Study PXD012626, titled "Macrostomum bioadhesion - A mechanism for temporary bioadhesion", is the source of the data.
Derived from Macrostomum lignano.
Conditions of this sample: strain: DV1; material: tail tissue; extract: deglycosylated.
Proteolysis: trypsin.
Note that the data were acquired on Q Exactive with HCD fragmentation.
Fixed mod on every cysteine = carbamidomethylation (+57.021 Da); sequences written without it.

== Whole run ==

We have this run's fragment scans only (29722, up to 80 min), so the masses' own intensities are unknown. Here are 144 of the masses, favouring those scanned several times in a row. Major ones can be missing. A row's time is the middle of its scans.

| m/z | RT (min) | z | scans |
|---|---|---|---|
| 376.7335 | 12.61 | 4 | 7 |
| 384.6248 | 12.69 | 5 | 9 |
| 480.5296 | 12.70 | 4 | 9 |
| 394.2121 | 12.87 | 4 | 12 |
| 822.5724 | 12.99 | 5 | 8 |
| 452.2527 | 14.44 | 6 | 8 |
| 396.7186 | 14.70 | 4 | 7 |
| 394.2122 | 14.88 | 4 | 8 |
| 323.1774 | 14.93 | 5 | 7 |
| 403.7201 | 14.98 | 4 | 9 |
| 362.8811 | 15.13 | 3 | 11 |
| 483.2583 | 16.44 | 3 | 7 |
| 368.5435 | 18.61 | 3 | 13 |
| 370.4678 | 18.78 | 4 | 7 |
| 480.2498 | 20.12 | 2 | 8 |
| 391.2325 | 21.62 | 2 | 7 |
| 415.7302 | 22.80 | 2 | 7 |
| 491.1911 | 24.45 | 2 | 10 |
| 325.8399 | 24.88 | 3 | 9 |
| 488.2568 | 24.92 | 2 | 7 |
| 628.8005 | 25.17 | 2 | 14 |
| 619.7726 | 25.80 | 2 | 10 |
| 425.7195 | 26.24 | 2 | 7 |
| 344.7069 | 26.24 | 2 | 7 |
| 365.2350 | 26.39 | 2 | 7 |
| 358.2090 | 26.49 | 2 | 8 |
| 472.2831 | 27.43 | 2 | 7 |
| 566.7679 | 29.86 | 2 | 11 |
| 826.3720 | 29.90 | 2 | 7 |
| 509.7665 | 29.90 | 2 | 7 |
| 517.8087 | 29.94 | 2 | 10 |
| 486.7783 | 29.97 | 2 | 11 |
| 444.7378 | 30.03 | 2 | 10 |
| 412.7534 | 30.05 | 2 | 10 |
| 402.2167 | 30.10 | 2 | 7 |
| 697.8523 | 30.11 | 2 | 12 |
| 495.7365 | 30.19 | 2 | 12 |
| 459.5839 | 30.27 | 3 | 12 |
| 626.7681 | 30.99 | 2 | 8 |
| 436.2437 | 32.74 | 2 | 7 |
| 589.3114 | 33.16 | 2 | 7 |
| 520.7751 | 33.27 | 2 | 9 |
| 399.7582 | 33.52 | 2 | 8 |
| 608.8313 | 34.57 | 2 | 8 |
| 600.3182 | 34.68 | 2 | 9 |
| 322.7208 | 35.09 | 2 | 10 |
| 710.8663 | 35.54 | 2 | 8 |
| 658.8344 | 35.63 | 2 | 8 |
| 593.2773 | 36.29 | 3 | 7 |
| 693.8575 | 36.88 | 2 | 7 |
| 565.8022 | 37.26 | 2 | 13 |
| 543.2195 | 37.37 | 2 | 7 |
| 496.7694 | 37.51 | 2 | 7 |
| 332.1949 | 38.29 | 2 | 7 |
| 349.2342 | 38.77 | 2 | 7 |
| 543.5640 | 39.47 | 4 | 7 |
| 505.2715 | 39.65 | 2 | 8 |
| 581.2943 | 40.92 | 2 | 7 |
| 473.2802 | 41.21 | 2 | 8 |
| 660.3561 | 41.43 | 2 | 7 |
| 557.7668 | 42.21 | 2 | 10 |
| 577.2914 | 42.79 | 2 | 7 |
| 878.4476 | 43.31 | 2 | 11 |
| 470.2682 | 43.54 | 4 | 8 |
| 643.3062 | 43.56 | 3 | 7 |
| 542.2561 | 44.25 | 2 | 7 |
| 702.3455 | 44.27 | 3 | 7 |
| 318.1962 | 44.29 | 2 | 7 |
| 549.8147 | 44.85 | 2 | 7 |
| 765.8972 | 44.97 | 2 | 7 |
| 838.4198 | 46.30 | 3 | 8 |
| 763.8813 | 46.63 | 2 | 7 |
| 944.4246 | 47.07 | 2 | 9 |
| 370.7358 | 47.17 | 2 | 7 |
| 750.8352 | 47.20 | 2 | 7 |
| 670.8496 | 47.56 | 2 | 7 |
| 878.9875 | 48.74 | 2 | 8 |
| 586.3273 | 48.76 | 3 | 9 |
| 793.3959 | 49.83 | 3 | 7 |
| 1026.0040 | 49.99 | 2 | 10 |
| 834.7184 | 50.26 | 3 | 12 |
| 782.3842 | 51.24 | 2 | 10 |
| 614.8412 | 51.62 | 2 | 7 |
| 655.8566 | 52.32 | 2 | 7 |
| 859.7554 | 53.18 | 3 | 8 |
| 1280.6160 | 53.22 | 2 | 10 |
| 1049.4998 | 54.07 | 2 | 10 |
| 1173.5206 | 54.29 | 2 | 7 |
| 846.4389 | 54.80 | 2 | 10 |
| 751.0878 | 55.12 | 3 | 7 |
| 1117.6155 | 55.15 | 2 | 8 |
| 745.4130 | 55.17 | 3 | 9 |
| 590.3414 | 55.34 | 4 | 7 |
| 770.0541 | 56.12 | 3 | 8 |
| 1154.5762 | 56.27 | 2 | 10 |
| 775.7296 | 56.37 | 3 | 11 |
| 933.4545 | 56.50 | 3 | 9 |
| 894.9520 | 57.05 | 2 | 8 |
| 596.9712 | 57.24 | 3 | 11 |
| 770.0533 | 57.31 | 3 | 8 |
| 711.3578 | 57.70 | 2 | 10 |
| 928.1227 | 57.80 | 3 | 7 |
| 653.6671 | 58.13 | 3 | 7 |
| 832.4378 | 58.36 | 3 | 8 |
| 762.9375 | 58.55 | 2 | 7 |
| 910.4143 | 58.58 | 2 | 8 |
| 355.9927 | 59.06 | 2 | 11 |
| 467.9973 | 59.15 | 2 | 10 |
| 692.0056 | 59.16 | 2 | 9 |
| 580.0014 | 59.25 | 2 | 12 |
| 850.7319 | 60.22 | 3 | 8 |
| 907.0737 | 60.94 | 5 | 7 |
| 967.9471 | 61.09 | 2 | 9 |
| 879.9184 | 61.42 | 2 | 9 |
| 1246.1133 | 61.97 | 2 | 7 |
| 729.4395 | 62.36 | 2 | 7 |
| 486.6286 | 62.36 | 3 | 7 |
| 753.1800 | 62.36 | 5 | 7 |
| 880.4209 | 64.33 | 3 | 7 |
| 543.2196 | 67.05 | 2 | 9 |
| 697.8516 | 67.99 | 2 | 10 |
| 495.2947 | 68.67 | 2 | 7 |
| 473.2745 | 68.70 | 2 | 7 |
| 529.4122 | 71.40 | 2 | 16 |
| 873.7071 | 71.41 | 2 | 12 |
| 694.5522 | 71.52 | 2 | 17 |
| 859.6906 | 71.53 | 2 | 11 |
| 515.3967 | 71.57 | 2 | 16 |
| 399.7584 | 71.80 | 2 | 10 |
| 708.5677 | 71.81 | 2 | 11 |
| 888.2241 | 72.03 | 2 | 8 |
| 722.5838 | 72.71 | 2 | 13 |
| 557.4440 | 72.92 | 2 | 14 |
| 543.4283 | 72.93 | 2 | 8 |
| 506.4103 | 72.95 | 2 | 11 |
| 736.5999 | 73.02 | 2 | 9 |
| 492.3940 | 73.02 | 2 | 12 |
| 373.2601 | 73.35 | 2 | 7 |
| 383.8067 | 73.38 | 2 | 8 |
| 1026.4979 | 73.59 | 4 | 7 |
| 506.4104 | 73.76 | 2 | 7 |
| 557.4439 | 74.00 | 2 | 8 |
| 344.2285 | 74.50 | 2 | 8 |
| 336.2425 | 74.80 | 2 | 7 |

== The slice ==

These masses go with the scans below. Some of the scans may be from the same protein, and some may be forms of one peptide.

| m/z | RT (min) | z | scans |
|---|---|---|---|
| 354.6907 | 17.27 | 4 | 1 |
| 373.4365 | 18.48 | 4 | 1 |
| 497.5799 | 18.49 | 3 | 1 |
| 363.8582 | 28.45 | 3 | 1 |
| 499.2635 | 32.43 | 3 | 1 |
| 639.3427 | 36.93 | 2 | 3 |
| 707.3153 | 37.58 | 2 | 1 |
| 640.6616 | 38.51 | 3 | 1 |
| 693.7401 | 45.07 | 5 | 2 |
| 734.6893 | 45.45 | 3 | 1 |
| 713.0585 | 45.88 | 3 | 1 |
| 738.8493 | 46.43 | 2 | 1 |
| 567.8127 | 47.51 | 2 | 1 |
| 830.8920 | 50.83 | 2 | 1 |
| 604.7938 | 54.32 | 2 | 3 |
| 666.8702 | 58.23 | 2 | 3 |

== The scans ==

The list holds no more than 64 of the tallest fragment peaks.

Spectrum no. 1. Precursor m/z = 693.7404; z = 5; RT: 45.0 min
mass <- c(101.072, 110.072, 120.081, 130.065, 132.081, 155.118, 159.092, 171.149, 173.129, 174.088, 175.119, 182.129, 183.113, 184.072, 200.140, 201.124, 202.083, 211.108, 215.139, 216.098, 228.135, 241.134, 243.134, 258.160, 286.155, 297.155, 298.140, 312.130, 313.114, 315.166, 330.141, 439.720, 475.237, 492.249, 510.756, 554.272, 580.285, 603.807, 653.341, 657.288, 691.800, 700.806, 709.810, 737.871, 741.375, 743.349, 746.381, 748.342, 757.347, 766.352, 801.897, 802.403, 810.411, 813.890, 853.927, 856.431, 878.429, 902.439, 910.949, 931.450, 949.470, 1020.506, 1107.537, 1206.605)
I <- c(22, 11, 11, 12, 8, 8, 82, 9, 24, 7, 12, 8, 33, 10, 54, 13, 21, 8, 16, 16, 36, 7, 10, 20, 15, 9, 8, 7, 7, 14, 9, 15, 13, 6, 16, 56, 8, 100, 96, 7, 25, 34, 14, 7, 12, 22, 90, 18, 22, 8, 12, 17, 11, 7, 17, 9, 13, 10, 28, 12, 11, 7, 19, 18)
Assignments: -
Call: no reliable match

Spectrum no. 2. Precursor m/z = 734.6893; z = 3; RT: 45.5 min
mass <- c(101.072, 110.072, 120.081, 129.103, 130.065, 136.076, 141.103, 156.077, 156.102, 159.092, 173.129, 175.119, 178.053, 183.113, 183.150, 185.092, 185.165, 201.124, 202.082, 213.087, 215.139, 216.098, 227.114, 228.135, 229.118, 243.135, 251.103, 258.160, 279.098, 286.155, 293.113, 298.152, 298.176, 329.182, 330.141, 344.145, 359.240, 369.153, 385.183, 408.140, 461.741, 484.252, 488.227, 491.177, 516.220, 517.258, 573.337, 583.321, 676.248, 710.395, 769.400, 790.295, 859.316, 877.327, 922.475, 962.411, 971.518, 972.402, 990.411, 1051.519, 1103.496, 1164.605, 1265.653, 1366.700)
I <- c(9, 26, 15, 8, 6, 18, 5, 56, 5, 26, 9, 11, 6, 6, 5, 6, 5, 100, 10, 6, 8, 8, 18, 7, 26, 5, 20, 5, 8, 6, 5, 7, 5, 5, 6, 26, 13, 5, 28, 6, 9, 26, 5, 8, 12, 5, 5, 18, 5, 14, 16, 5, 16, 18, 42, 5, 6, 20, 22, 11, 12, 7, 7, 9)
Assignments:
* 110.072 = immonium H
* 136.076 = immonium Y
* 175.119 = y1+
* 201.124 = a2+
* 229.118 = b2+
* 344.145 = b3+
* 359.240 = y3+
* 408.140 = DYE internal
* 461.741 = y8++
* 517.258 = y9-H2O++
* 573.337 = y5+
* 710.395 = y6+
* 922.475 = y8+
* 1051.519 = y9+
* 1164.605 = y10+
* 1265.653 = y11+
* 1366.700 = y12+
Call: DIDYETVTTLEPDHVDAIR (0.99)
Protein: Uncharacterized protein (BOX15_Mlig019036g1, A0A267FH56)

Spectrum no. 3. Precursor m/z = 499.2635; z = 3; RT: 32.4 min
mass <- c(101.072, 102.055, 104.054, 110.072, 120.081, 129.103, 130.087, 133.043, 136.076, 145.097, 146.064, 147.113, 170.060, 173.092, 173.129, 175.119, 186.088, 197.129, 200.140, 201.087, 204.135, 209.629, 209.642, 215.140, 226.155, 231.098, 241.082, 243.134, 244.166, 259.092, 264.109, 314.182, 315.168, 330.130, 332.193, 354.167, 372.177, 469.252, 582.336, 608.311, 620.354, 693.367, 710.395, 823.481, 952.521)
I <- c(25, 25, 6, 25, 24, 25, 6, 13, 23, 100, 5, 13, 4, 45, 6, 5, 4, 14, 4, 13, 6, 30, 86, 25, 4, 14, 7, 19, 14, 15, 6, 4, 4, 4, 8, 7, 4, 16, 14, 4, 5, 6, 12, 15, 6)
Assignments:
* 101.072 = immonium Q
* 102.055 = immonium E
* 110.072 = immonium H
* 129.103 = y1-H2O+
* 130.087 = y1-NH3+
* 145.097 = a2+
* 147.113 = y1+
* 173.092 = b2+
* 204.135 = y2+
* 314.182 = y3-H2O+
* 315.168 = y3-NH3+
* 330.130 = AEE internal
* 332.193 = y3+
* 354.167 = EEL-H2O internal
* 372.177 = EEL internal
* 469.252 = y4+
* 582.336 = y5+
* 693.367 = y6-NH3+
* 710.395 = y6+
* 823.481 = y7+
* 952.521 = y8+
Call: TAEELEIQLHQGK (0.99)
Protein: Pyruvate carboxylase (A0A1I8GUR2)

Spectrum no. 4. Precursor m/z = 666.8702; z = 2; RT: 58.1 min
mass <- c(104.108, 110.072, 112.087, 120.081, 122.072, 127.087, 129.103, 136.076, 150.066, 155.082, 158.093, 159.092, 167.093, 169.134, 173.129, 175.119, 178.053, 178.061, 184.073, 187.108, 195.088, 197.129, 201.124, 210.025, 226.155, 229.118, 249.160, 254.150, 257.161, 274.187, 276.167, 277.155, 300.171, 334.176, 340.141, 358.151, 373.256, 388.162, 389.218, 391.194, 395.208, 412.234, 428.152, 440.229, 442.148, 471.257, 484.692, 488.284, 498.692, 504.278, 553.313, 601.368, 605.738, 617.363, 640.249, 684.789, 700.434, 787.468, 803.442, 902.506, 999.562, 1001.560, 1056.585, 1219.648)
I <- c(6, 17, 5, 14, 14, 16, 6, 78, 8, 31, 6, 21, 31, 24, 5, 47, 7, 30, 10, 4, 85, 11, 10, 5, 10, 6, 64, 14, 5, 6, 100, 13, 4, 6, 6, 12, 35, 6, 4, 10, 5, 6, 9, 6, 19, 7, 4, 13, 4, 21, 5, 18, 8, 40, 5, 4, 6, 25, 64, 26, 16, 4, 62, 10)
Assignments:
* 112.087 = immonium R-NH3
* 127.087 = GP-CO internal
* 136.076 = immonium Y
* 155.082 = GP internal
* 158.093 = y1-NH3+
* 159.092 = immonium W
* 169.134 = PV-CO internal
* 175.119 = y1+
* 197.129 = PV internal
* 201.124 = LD-CO internal
* 229.118 = LD internal
* 249.160 = a2+
* 254.150 = GPV internal
* 276.167 = y2+
* 277.155 = b2+
* 300.171 = WL internal
* 334.176 = b3+
* 391.194 = y3+
* 440.229 = GPVW internal
* 504.278 = y4+
* 617.363 = y5+
* 803.442 = y6+
* 902.506 = y7+
* 999.562 = y8+
* 1056.585 = y9+
* 1219.648 = y10+
Call: LYGPVWLLDTR (0.99)
Protein: Pyruvate carboxylase (A0A1I8GUR2)

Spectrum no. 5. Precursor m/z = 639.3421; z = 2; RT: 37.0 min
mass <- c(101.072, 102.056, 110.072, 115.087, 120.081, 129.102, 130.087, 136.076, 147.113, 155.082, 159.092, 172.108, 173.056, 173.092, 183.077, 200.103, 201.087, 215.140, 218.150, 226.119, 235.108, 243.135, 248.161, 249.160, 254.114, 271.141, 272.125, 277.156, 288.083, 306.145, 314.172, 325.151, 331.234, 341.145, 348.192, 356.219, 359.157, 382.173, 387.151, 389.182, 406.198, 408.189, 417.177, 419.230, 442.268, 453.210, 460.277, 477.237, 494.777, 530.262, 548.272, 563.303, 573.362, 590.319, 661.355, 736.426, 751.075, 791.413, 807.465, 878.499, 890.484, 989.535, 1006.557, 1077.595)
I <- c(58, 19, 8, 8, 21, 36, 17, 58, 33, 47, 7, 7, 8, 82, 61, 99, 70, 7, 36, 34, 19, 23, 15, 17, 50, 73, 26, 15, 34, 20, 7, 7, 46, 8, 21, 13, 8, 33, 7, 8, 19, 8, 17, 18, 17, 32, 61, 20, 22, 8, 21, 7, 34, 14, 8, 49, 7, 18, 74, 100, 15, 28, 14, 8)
Assignments:
* 101.072 = immonium Q
* 102.056 = a1+
* 129.102 = y1-H2O+
* 130.087 = y1-NH3+
* 136.076 = immonium Y
* 147.113 = y1+
* 172.108 = AQ-CO internal
* 173.092 = a2+
* 183.077 = b2-H2O+
* 200.103 = AQ internal
* 201.087 = b2+
* 215.140 = IE-CO internal
* 218.150 = y2+
* 235.108 = AY internal
* 243.135 = IE internal
* 249.160 = YI-CO internal
* 254.114 = b3-H2O+
* 271.141 = AAQ internal
* 272.125 = b3+
* 277.156 = YI internal
* 306.145 = AAY internal
* 314.172 = ELA internal
* 331.234 = y3+
* 348.192 = AYI internal
* 356.219 = IEL internal
* 382.173 = b4-H2O+
* 406.198 = YIE internal
* 419.230 = AAYI internal
* 442.268 = y4-H2O+
* 453.210 = b5-H2O+
* 460.277 = y4+
* 477.237 = AYIE internal
* 494.777 = y9-H2O++
* 573.362 = y5+
* 736.426 = y6+
* 807.465 = y7+
* 878.499 = y8+
* 989.535 = y9-NH3+
* 1006.557 = y9+
* 1077.595 = y10+
Call: EAAQAAYIELAK (0.99)
Protein: ACB domain-containing protein (BOX15_Mlig011452g1, A0A267GI81)

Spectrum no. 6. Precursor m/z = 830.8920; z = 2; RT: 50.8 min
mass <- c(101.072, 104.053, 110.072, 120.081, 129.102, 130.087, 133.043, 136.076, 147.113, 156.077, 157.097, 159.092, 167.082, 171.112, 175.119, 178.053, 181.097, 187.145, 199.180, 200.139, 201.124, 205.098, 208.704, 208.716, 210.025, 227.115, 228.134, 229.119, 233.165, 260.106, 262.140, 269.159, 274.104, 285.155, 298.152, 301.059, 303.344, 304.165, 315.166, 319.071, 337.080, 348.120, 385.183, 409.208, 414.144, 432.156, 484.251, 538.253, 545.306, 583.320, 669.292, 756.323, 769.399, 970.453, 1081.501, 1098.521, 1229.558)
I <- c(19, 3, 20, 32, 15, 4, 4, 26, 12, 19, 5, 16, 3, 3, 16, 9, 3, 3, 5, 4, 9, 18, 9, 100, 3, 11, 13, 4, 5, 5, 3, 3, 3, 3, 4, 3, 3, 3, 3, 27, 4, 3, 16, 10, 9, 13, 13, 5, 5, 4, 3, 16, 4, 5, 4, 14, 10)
Assignments:
* 101.072 = immonium Q
* 104.053 = immonium M
* 120.081 = immonium F
* 129.102 = y1-H2O+
* 130.087 = y1-NH3+
* 147.113 = y1+
* 205.098 = b2+
* 262.140 = y2+
* 285.155 = GVQ internal
* 304.165 = b3+
* 348.120 = SME internal
* 409.208 = y3+
* 538.253 = y4+
* 669.292 = y5+
* 756.323 = y6+
* 970.453 = y8+
* 1098.521 = y9+
* 1229.558 = y10+
Call: FGVQMQTISMEFDK (0.99)
Protein: Proteasome subunit beta type-3 (A0A1I8JJQ9)

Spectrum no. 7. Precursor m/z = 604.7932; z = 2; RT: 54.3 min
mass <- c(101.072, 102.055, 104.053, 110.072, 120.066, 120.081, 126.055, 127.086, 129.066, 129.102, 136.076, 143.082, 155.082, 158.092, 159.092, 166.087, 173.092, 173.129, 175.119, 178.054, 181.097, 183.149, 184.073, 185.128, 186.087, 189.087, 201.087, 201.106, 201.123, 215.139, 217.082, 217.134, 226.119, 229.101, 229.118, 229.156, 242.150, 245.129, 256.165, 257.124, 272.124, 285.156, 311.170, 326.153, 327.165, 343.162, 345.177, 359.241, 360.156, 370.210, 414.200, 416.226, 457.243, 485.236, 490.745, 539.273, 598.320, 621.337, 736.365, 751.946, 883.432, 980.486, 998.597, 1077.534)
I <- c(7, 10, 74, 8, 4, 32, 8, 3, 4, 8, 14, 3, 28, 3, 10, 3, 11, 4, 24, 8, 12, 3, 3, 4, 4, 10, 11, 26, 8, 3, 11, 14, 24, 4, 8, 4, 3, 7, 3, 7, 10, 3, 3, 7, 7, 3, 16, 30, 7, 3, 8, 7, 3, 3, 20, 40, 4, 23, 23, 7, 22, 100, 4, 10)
Assignments:
* 104.053 = immonium M
* 120.081 = immonium F
* 158.092 = y1-NH3+
* 175.119 = y1+
* 185.128 = AL internal
* 201.106 = a2+
* 217.134 = PF-CO internal
* 229.101 = b2+
* 245.129 = PF internal
* 311.170 = y5++
* 326.153 = b3+
* 359.241 = y3+
* 360.156 = PFD internal
* 457.243 = y4-NH3+
* 490.745 = y8++
* 539.273 = y9++
* 621.337 = y5+
* 736.365 = y6+
* 883.432 = y7+
* 980.486 = y8+
* 1077.534 = y9+
Call: MPPFDFDALR (0.99)
Protein: Pyruvate carboxylase (A0A1I8GUR2)

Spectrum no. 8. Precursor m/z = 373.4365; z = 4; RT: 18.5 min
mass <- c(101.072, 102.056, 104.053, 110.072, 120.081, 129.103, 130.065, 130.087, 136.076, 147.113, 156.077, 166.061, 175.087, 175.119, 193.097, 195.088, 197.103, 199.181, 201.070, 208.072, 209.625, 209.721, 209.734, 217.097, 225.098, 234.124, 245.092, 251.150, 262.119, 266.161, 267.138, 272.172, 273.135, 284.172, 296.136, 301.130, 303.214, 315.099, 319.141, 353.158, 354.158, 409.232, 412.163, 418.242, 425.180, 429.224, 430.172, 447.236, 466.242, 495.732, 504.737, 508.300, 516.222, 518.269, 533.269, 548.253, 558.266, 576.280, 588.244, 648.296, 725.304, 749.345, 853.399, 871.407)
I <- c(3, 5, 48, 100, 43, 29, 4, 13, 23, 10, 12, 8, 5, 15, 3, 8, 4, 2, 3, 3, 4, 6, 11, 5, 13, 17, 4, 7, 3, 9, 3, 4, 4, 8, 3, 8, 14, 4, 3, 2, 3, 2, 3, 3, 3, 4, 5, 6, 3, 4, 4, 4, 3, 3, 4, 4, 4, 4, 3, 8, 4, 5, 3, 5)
Assignments:
* 110.072 = immonium H
* 136.076 = immonium Y
* 175.119 = y1+
* 199.181 = a2+
* 209.625 = y3++
* 267.138 = y4++
* 296.136 = HGT internal
* 303.214 = y2+
* 353.158 = HGTG internal
* 418.242 = y3+
* 533.269 = y4+
* 648.296 = y5+
* 749.345 = y6+
Call: IIHGTGYTDDDKR (0.98)
Protein: Uncharacterized protein (BOX15_Mlig019036g1, A0A267FH56)

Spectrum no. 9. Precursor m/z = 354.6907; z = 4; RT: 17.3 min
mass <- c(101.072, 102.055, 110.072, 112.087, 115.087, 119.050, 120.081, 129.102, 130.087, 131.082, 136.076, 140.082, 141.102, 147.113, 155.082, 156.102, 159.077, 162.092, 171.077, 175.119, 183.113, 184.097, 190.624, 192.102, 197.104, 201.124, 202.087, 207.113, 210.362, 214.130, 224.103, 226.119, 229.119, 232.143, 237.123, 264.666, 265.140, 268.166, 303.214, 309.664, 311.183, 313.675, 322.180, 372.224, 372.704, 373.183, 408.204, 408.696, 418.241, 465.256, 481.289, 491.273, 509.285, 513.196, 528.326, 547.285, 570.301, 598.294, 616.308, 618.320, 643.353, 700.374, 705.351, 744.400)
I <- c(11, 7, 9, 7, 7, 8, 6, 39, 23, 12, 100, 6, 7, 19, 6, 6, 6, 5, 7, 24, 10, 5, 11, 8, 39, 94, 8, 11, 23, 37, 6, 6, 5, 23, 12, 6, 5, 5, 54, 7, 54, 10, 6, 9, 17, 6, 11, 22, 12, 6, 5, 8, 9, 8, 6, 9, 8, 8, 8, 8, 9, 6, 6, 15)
Assignments:
* 112.087 = immonium R-NH3
* 129.102 = y1-H2O+
* 130.087 = y1-NH3+
* 136.076 = immonium Y
* 147.113 = y1+
* 155.082 = PG internal
* 197.104 = b2-NH3+
* 201.124 = y2-NH3+
* 214.130 = b2+
* 226.119 = PGA internal
* 264.666 = y5++
* 311.183 = b3+
* 322.180 = y6++
* 372.224 = y4+
* 372.704 = y7++
* 373.183 = TDR internal
* 481.289 = a5+
* 491.273 = b5-H2O+
* 509.285 = b5+
* 528.326 = y5+
* 643.353 = y6+
* 744.400 = y7+
Call: GRPPTYTDRPGAK (0.99)
Protein: Pyruvate carboxylase (A0A1I8GUR2)

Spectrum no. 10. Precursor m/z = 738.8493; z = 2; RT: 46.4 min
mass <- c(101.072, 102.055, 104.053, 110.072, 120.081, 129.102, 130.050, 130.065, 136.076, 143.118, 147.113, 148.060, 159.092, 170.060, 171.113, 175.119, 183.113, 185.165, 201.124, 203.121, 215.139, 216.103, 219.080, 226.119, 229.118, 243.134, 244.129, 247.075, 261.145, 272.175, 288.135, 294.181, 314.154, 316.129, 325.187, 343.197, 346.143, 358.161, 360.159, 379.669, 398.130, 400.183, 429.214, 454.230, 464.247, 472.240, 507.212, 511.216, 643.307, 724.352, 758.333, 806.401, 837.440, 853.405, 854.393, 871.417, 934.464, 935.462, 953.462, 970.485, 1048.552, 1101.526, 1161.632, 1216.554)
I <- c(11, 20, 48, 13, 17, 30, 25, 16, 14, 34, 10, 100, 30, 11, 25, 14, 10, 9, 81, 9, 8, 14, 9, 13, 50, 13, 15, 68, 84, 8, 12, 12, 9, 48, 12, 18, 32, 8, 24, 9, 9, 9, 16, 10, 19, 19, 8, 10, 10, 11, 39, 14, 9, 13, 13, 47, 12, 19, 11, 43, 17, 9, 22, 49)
Assignments:
* 102.055 = immonium E
* 104.053 = immonium M
* 130.050 = y1-H2O+
* 148.060 = y1+
* 201.124 = VE-CO internal
* 219.080 = MD-CO internal
* 226.119 = b2-H2O+
* 229.118 = VE internal
* 243.134 = y2-H2O+
* 244.129 = b2+
* 247.075 = MD internal
* 261.145 = y2+
* 325.187 = b3-H2O+
* 343.197 = b3+
* 346.143 = VMD internal
* 358.161 = y3-H2O+
* 360.159 = MDL internal
* 379.669 = b7++
* 400.183 = VEGN internal
* 454.230 = b4-H2O+
* 472.240 = b4+
* 507.212 = y4+
* 643.307 = b6+
* 758.333 = b7+
* 853.405 = b8-H2O+
* 854.393 = b8-NH3+
* 871.417 = b8+
* 953.462 = b9-NH3+
* 970.485 = b9+
* 1101.526 = b10+
* 1216.554 = b11+
Call: DKVEGNDLVMDLE (0.99)
Protein: Pyruvate carboxylase (A0A1I8GUR2)

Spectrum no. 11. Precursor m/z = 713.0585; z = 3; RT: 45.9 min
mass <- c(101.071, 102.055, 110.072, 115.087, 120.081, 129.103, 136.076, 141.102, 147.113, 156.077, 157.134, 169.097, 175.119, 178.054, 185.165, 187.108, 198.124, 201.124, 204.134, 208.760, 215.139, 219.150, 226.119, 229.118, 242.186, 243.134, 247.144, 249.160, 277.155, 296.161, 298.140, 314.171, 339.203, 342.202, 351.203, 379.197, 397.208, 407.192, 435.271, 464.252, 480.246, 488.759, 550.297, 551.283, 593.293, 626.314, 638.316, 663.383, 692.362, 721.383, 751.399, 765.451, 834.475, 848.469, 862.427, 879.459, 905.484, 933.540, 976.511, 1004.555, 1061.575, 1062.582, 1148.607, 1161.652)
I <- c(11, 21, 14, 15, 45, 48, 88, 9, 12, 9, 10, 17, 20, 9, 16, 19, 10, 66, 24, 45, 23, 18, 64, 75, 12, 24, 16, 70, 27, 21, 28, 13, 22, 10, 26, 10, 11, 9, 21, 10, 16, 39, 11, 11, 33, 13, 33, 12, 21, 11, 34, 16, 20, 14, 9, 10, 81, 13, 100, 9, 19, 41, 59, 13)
Assignments:
* 101.071 = immonium Q
* 102.055 = immonium E
* 120.081 = immonium F
* 129.103 = y1-H2O+
* 147.113 = y1+
* 187.108 = y2-NH3+
* 201.124 = a2+
* 204.134 = y2+
* 229.118 = b2+
* 296.161 = PPT internal
* 298.140 = PAE internal
* 339.203 = PQI internal
* 342.202 = b3+
* 351.203 = y3+
* 397.208 = PAEV internal
* 464.252 = PPTPA internal
* 480.246 = y4+
* 488.759 = y9++
* 551.283 = y5+
* 593.293 = PPTPAE internal
* 626.314 = PQISAE internal
* 638.316 = y6+
* 751.399 = y7+
* 765.451 = b7+
* 862.427 = y8-NH3+
* 879.459 = y8+
* 933.540 = b9+
* 976.511 = y9+
* 1062.582 = b10+
* 1161.652 = b11+
Call: VELKPPTPAEVPQISAEFGK (0.99)
Protein: Uncharacterized protein (BOX15_Mlig008221g3, A0A267E287)

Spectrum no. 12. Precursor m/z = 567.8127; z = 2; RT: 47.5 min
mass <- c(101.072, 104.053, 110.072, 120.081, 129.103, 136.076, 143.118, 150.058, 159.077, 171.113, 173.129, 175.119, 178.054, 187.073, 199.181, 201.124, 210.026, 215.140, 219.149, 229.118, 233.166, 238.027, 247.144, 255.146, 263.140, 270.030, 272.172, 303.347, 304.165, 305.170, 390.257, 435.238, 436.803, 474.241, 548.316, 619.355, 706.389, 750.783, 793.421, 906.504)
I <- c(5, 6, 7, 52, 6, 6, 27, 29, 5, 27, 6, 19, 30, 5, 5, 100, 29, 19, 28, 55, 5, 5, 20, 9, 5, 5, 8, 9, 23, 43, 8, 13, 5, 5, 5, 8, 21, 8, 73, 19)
Assignments:
* 136.076 = immonium Y
* 159.077 = SA internal
* 175.119 = y1+
* 201.124 = a2+
* 229.118 = b2+
* 255.146 = y2-NH3+
* 272.172 = y2+
* 435.238 = y3+
* 548.316 = y4+
* 619.355 = y5+
* 706.389 = y6+
* 793.421 = y7+
* 906.504 = y8+
Call: DLISSALYPR (0.99)
Protein: Pyruvate carboxylase (A0A1I8GUR2)

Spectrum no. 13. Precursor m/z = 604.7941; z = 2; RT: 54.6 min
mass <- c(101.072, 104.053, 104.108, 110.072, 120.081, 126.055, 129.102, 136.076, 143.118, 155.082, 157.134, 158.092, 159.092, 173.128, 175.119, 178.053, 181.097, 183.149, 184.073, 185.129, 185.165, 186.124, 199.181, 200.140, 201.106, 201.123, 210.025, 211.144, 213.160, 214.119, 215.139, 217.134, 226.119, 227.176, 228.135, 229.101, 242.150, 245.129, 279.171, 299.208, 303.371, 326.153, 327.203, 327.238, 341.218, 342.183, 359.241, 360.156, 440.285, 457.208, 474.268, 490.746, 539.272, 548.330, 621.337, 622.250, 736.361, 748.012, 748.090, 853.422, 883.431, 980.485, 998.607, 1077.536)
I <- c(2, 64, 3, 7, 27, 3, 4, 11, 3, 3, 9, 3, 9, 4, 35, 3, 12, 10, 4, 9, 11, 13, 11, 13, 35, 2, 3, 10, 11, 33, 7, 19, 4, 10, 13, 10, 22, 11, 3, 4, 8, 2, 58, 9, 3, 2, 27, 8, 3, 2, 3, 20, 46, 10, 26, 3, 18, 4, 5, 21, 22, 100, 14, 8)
The same precursor as scan 7 and at about the same time. The peaks in common include scan 7's y3+, y5+, y6+, y7+, y8+, y8++, y9+ and y9++.
Assignments:
* 104.053 = immonium M
* 120.081 = immonium F
* 157.134 = AL-CO internal
* 158.092 = y1-NH3+
* 175.119 = y1+
* 185.129 = AL internal
* 201.106 = a2+
* 217.134 = PF-CO internal
* 229.101 = b2+
* 245.129 = PF internal
* 326.153 = b3+
* 342.183 = PPF internal
* 359.241 = y3+
* 360.156 = PFD internal
* 457.208 = PPFD internal
* 474.268 = y4+
* 490.746 = y8++
* 539.272 = y9++
* 621.337 = y5+
* 622.250 = PFDFD internal
* 736.361 = y6+
* 883.431 = y7+
* 980.485 = y8+
* 1077.536 = y9+
Call: MPPFDFDALR (0.99)
Protein: Pyruvate carboxylase (A0A1I8GUR2)

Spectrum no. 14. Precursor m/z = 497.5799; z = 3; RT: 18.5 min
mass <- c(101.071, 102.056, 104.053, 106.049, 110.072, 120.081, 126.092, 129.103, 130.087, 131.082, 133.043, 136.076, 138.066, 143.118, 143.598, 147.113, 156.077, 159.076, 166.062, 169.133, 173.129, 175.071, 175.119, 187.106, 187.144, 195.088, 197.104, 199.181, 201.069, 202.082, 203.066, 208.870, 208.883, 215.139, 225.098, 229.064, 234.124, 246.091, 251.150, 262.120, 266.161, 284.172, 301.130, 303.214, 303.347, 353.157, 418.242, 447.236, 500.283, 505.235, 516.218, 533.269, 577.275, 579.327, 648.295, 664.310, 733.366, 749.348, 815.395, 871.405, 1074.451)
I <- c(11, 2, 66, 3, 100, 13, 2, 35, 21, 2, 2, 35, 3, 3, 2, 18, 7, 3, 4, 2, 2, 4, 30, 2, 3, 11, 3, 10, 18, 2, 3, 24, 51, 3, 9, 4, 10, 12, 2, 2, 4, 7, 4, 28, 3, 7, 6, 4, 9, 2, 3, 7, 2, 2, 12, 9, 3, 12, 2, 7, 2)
The same neutral mass as scan 8, at another charge and at about the same time. Shared peaks include scan 8's y1+, y2+, y3+, y4+, y5+ and y6+.
Assignments:
* 110.072 = immonium H
* 136.076 = immonium Y
* 143.598 = y2-NH3++
* 175.119 = y1+
* 199.181 = a2+
* 303.214 = y2+
* 353.157 = HGTG internal
* 418.242 = y3+
* 533.269 = y4+
* 579.327 = b6+
* 648.295 = y5+
* 749.348 = y6+
Call: IIHGTGYTDDDKR (0.99)
Protein: Uncharacterized protein (BOX15_Mlig019036g1, A0A267FH56)

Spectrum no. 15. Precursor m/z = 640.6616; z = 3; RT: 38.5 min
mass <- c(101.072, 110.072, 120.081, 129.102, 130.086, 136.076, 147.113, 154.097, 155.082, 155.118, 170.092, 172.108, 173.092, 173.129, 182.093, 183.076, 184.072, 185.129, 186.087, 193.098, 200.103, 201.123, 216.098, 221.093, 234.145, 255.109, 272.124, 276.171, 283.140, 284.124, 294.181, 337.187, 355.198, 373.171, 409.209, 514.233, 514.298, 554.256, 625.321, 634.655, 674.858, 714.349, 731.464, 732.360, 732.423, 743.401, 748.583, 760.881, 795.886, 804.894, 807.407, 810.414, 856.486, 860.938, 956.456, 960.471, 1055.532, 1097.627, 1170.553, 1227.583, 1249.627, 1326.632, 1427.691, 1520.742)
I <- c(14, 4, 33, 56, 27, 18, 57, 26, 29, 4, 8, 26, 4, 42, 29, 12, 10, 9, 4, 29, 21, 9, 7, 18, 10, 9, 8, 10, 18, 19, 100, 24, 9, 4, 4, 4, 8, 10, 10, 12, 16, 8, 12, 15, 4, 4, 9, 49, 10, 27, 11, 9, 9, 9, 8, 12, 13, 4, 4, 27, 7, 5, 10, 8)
Assignments:
* 101.072 = a1+
* 120.081 = immonium F
* 129.102 = y1-H2O+
* 130.086 = y1-NH3+
* 147.113 = y1+
* 155.082 = PG internal
* 172.108 = a2+
* 173.092 = AT internal
* 173.129 = TV-CO internal
* 182.093 = b2-H2O+
* 183.076 = b2-NH3+
* 200.103 = b2+
* 201.123 = TV internal
* 216.098 = NT internal
* 272.124 = VGD internal
* 276.171 = y2-H2O+
* 283.140 = b3-H2O+
* 284.124 = b3-NH3+
* 294.181 = y2+
* 373.171 = TVGD internal
* 409.209 = y3+
* 514.233 = PGMLD internal
* 554.256 = b6-H2O+
* 625.321 = y11++
* 634.655 = p-H2O+++
* 674.858 = y12++
* 760.881 = y14++
* 804.894 = b16-H2O++
* 807.407 = y7+
* 810.414 = y15++
* 860.938 = y16++
* 1249.627 = y11+
* 1520.742 = y14+
Call: QATVGDVNTARPGMLDFK (0.99)
Protein: ACB domain-containing protein (BOX15_Mlig011452g1, A0A267GI81)
Probably mixed in: IAAAVLTQPELR (2+, m/z 641.38): b2+ 185.129, y4+ 514.298, y6+ 743.401, y7+ 856.486, y10+ 1097.627

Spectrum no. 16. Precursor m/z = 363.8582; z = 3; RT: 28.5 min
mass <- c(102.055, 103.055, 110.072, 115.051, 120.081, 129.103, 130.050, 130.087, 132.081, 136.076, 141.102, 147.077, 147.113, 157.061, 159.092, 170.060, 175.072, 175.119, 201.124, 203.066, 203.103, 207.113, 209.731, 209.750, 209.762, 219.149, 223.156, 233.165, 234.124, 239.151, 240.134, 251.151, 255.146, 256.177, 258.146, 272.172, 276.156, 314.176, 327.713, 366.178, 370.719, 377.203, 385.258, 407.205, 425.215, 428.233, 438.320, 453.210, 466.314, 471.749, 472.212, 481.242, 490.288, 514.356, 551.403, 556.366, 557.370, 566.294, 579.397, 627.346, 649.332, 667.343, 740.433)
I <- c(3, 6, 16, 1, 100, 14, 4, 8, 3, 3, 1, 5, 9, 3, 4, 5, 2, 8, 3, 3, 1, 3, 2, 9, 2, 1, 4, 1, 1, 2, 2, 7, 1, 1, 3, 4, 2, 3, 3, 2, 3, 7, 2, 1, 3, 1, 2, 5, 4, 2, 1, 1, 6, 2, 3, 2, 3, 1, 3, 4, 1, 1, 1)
Assignments:
* 102.055 = immonium E
* 110.072 = immonium H
* 120.081 = immonium F
* 129.103 = y1-H2O+
* 130.087 = y1-NH3+
* 147.113 = y1+
* 175.072 = SD-CO internal
* 203.066 = SD internal
* 207.113 = a2+
* 223.156 = LH-CO internal
* 251.151 = LH internal
* 258.146 = y2-H2O+
* 276.156 = y2+
* 314.176 = y5++
* 366.178 = DLH internal
* 370.719 = y6++
* 377.203 = y3+
* 428.233 = y7++
* 453.210 = SDLH internal
* 471.749 = y8++
* 481.242 = HITE internal
* 490.288 = y4+
* 627.346 = y5+
* 740.433 = y6+
Call: FSDLHITEK (0.99)
Protein: Pyruvate carboxylase (A0A1I8GUR2)

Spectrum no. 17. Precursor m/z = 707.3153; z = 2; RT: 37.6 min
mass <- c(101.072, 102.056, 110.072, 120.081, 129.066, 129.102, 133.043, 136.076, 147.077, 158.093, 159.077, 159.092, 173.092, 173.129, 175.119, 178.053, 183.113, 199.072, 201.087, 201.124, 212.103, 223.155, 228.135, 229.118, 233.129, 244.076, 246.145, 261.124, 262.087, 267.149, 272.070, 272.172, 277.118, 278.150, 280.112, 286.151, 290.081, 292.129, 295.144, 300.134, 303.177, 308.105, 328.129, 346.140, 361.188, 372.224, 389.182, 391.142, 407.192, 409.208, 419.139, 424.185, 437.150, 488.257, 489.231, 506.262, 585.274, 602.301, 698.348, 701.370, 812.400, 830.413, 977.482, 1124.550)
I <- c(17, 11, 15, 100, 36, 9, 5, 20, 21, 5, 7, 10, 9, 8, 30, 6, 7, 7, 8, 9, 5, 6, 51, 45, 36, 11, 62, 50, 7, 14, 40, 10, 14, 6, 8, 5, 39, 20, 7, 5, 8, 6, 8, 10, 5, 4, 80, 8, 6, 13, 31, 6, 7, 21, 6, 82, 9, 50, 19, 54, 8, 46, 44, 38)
Assignments:
* 101.072 = immonium Q
* 102.056 = a1+
* 120.081 = immonium F
* 133.043 = immonium C(cam)
* 158.093 = y1-NH3+
* 175.119 = y1+
* 201.124 = EV-CO internal
* 229.118 = EV internal
* 262.087 = a2+
* 267.149 = FF-CO internal
* 272.070 = b2-H2O+
* 277.118 = FE internal
* 280.112 = CF-CO internal
* 286.151 = y2-NH3+
* 290.081 = b2+
* 295.144 = FF internal
* 303.177 = y2+
* 308.105 = CF internal
* 407.192 = y7-NH3++
* 419.139 = b3-H2O+
* 424.185 = FFE internal
* 437.150 = b3+
* 488.257 = y4+
* 585.274 = y5-NH3+
* 602.301 = y5+
* 701.370 = y6+
* 812.400 = y7-H2O+
* 830.413 = y7+
* 977.482 = y8+
* 1124.550 = y9+
Call: ECFFEVNGQQR (0.99)
Protein: Pyruvate carboxylase (A0A1I8GUR2)

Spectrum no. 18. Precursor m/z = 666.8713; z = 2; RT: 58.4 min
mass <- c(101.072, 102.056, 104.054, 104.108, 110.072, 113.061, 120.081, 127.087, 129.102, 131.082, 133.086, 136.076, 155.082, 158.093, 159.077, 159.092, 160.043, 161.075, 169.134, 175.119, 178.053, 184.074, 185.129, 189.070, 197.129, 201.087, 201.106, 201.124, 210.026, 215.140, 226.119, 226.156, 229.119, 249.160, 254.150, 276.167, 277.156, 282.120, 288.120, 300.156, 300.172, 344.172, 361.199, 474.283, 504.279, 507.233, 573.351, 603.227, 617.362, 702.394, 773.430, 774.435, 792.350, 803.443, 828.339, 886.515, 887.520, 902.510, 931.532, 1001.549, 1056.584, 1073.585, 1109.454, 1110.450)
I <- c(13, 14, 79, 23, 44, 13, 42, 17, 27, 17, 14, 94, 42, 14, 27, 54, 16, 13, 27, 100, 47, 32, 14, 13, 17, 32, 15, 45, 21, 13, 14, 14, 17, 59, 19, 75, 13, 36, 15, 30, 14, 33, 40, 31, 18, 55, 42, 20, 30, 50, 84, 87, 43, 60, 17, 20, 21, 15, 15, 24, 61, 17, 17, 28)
Same precursor as scan 4 and at about the same time. Shared peaks include that scan's b2+, y1+, y2+, y4+, y5+, y6+, y7+ and y9+.
Assignments:
* 136.076 = immonium Y
* 158.093 = y1-NH3+
* 159.092 = immonium W
* 175.119 = y1+
* 249.160 = a2+
* 254.150 = GPV internal
* 276.167 = y2+
* 277.156 = b2+
* 504.279 = y4+
* 617.362 = y5+
* 803.443 = y6+
* 902.510 = y7+
* 1056.584 = y9+
Call: LYGPVWLLDTR (0.99)
Protein: Pyruvate carboxylase (A0A1I8GUR2)

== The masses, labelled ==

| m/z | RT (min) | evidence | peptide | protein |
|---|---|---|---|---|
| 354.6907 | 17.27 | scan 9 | GRPPTYTDRPGAK | Pyruvate carboxylase (A0A1I8GUR2) |
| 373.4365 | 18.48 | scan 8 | IIHGTGYTDDDKR | Uncharacterized protein (A0A267FH56) |
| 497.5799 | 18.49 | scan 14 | IIHGTGYTDDDKR | Uncharacterized protein (A0A267FH56) |
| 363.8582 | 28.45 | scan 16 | FSDLHITEK | Pyruvate carboxylase (A0A1I8GUR2) |
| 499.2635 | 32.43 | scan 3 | TAEELEIQLHQGK | Pyruvate carboxylase (A0A1I8GUR2) |
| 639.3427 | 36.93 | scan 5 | EAAQAAYIELAK | ACB domain-containing protein (A0A267GI81) |
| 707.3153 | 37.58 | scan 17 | ECFFEVNGQQR | Pyruvate carboxylase (A0A1I8GUR2) |
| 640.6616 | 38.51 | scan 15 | QATVGDVNTARPGMLDFK | ACB domain-containing protein (A0A267GI81) |
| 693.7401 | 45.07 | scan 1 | unassigned | - |
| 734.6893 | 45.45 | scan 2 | DIDYETVTTLEPDHVDAIR | Uncharacterized protein (A0A267FH56) |
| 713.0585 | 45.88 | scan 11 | VELKPPTPAEVPQISAEFGK | Uncharacterized protein (A0A267E287) |
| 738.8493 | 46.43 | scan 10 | DKVEGNDLVMDLE | Pyruvate carboxylase (A0A1I8GUR2) |
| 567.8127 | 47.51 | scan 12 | DLISSALYPR | Pyruvate carboxylase (A0A1I8GUR2) |
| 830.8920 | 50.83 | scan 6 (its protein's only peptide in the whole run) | FGVQMQTISMEFDK | Proteasome subunit beta type-3 (A0A1I8JJQ9) (rests on one peptide) |
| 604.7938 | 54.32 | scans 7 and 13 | MPPFDFDALR | Pyruvate carboxylase (A0A1I8GUR2) |
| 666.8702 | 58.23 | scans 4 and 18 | LYGPVWLLDTR | Pyruvate carboxylase (A0A1I8GUR2) |

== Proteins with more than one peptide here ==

- Scans 2, 8 and 14: 2 peptides of Uncharacterized protein (BOX15_Mlig019036g1, A0A267FH56). These scans cover residues 60-72 and 114-132 of its 358 residues.
- Scans 3, 4, 7, 9, 10, 12, 13, 16, 17 and 18: 8 peptides of Pyruvate carboxylase (A0A1I8GUR2). These scans cover residues 978-1000, 1007-1025, 1036-1046, 1054-1066, 1085-1095 and 1176-1188 of its 1188 residues.
- Scans 5 and 15: 2 peptides of ACB domain-containing protein (BOX15_Mlig011452g1, A0A267GI81). These scans cover residues 31-48 and 65-76 of its 84 residues.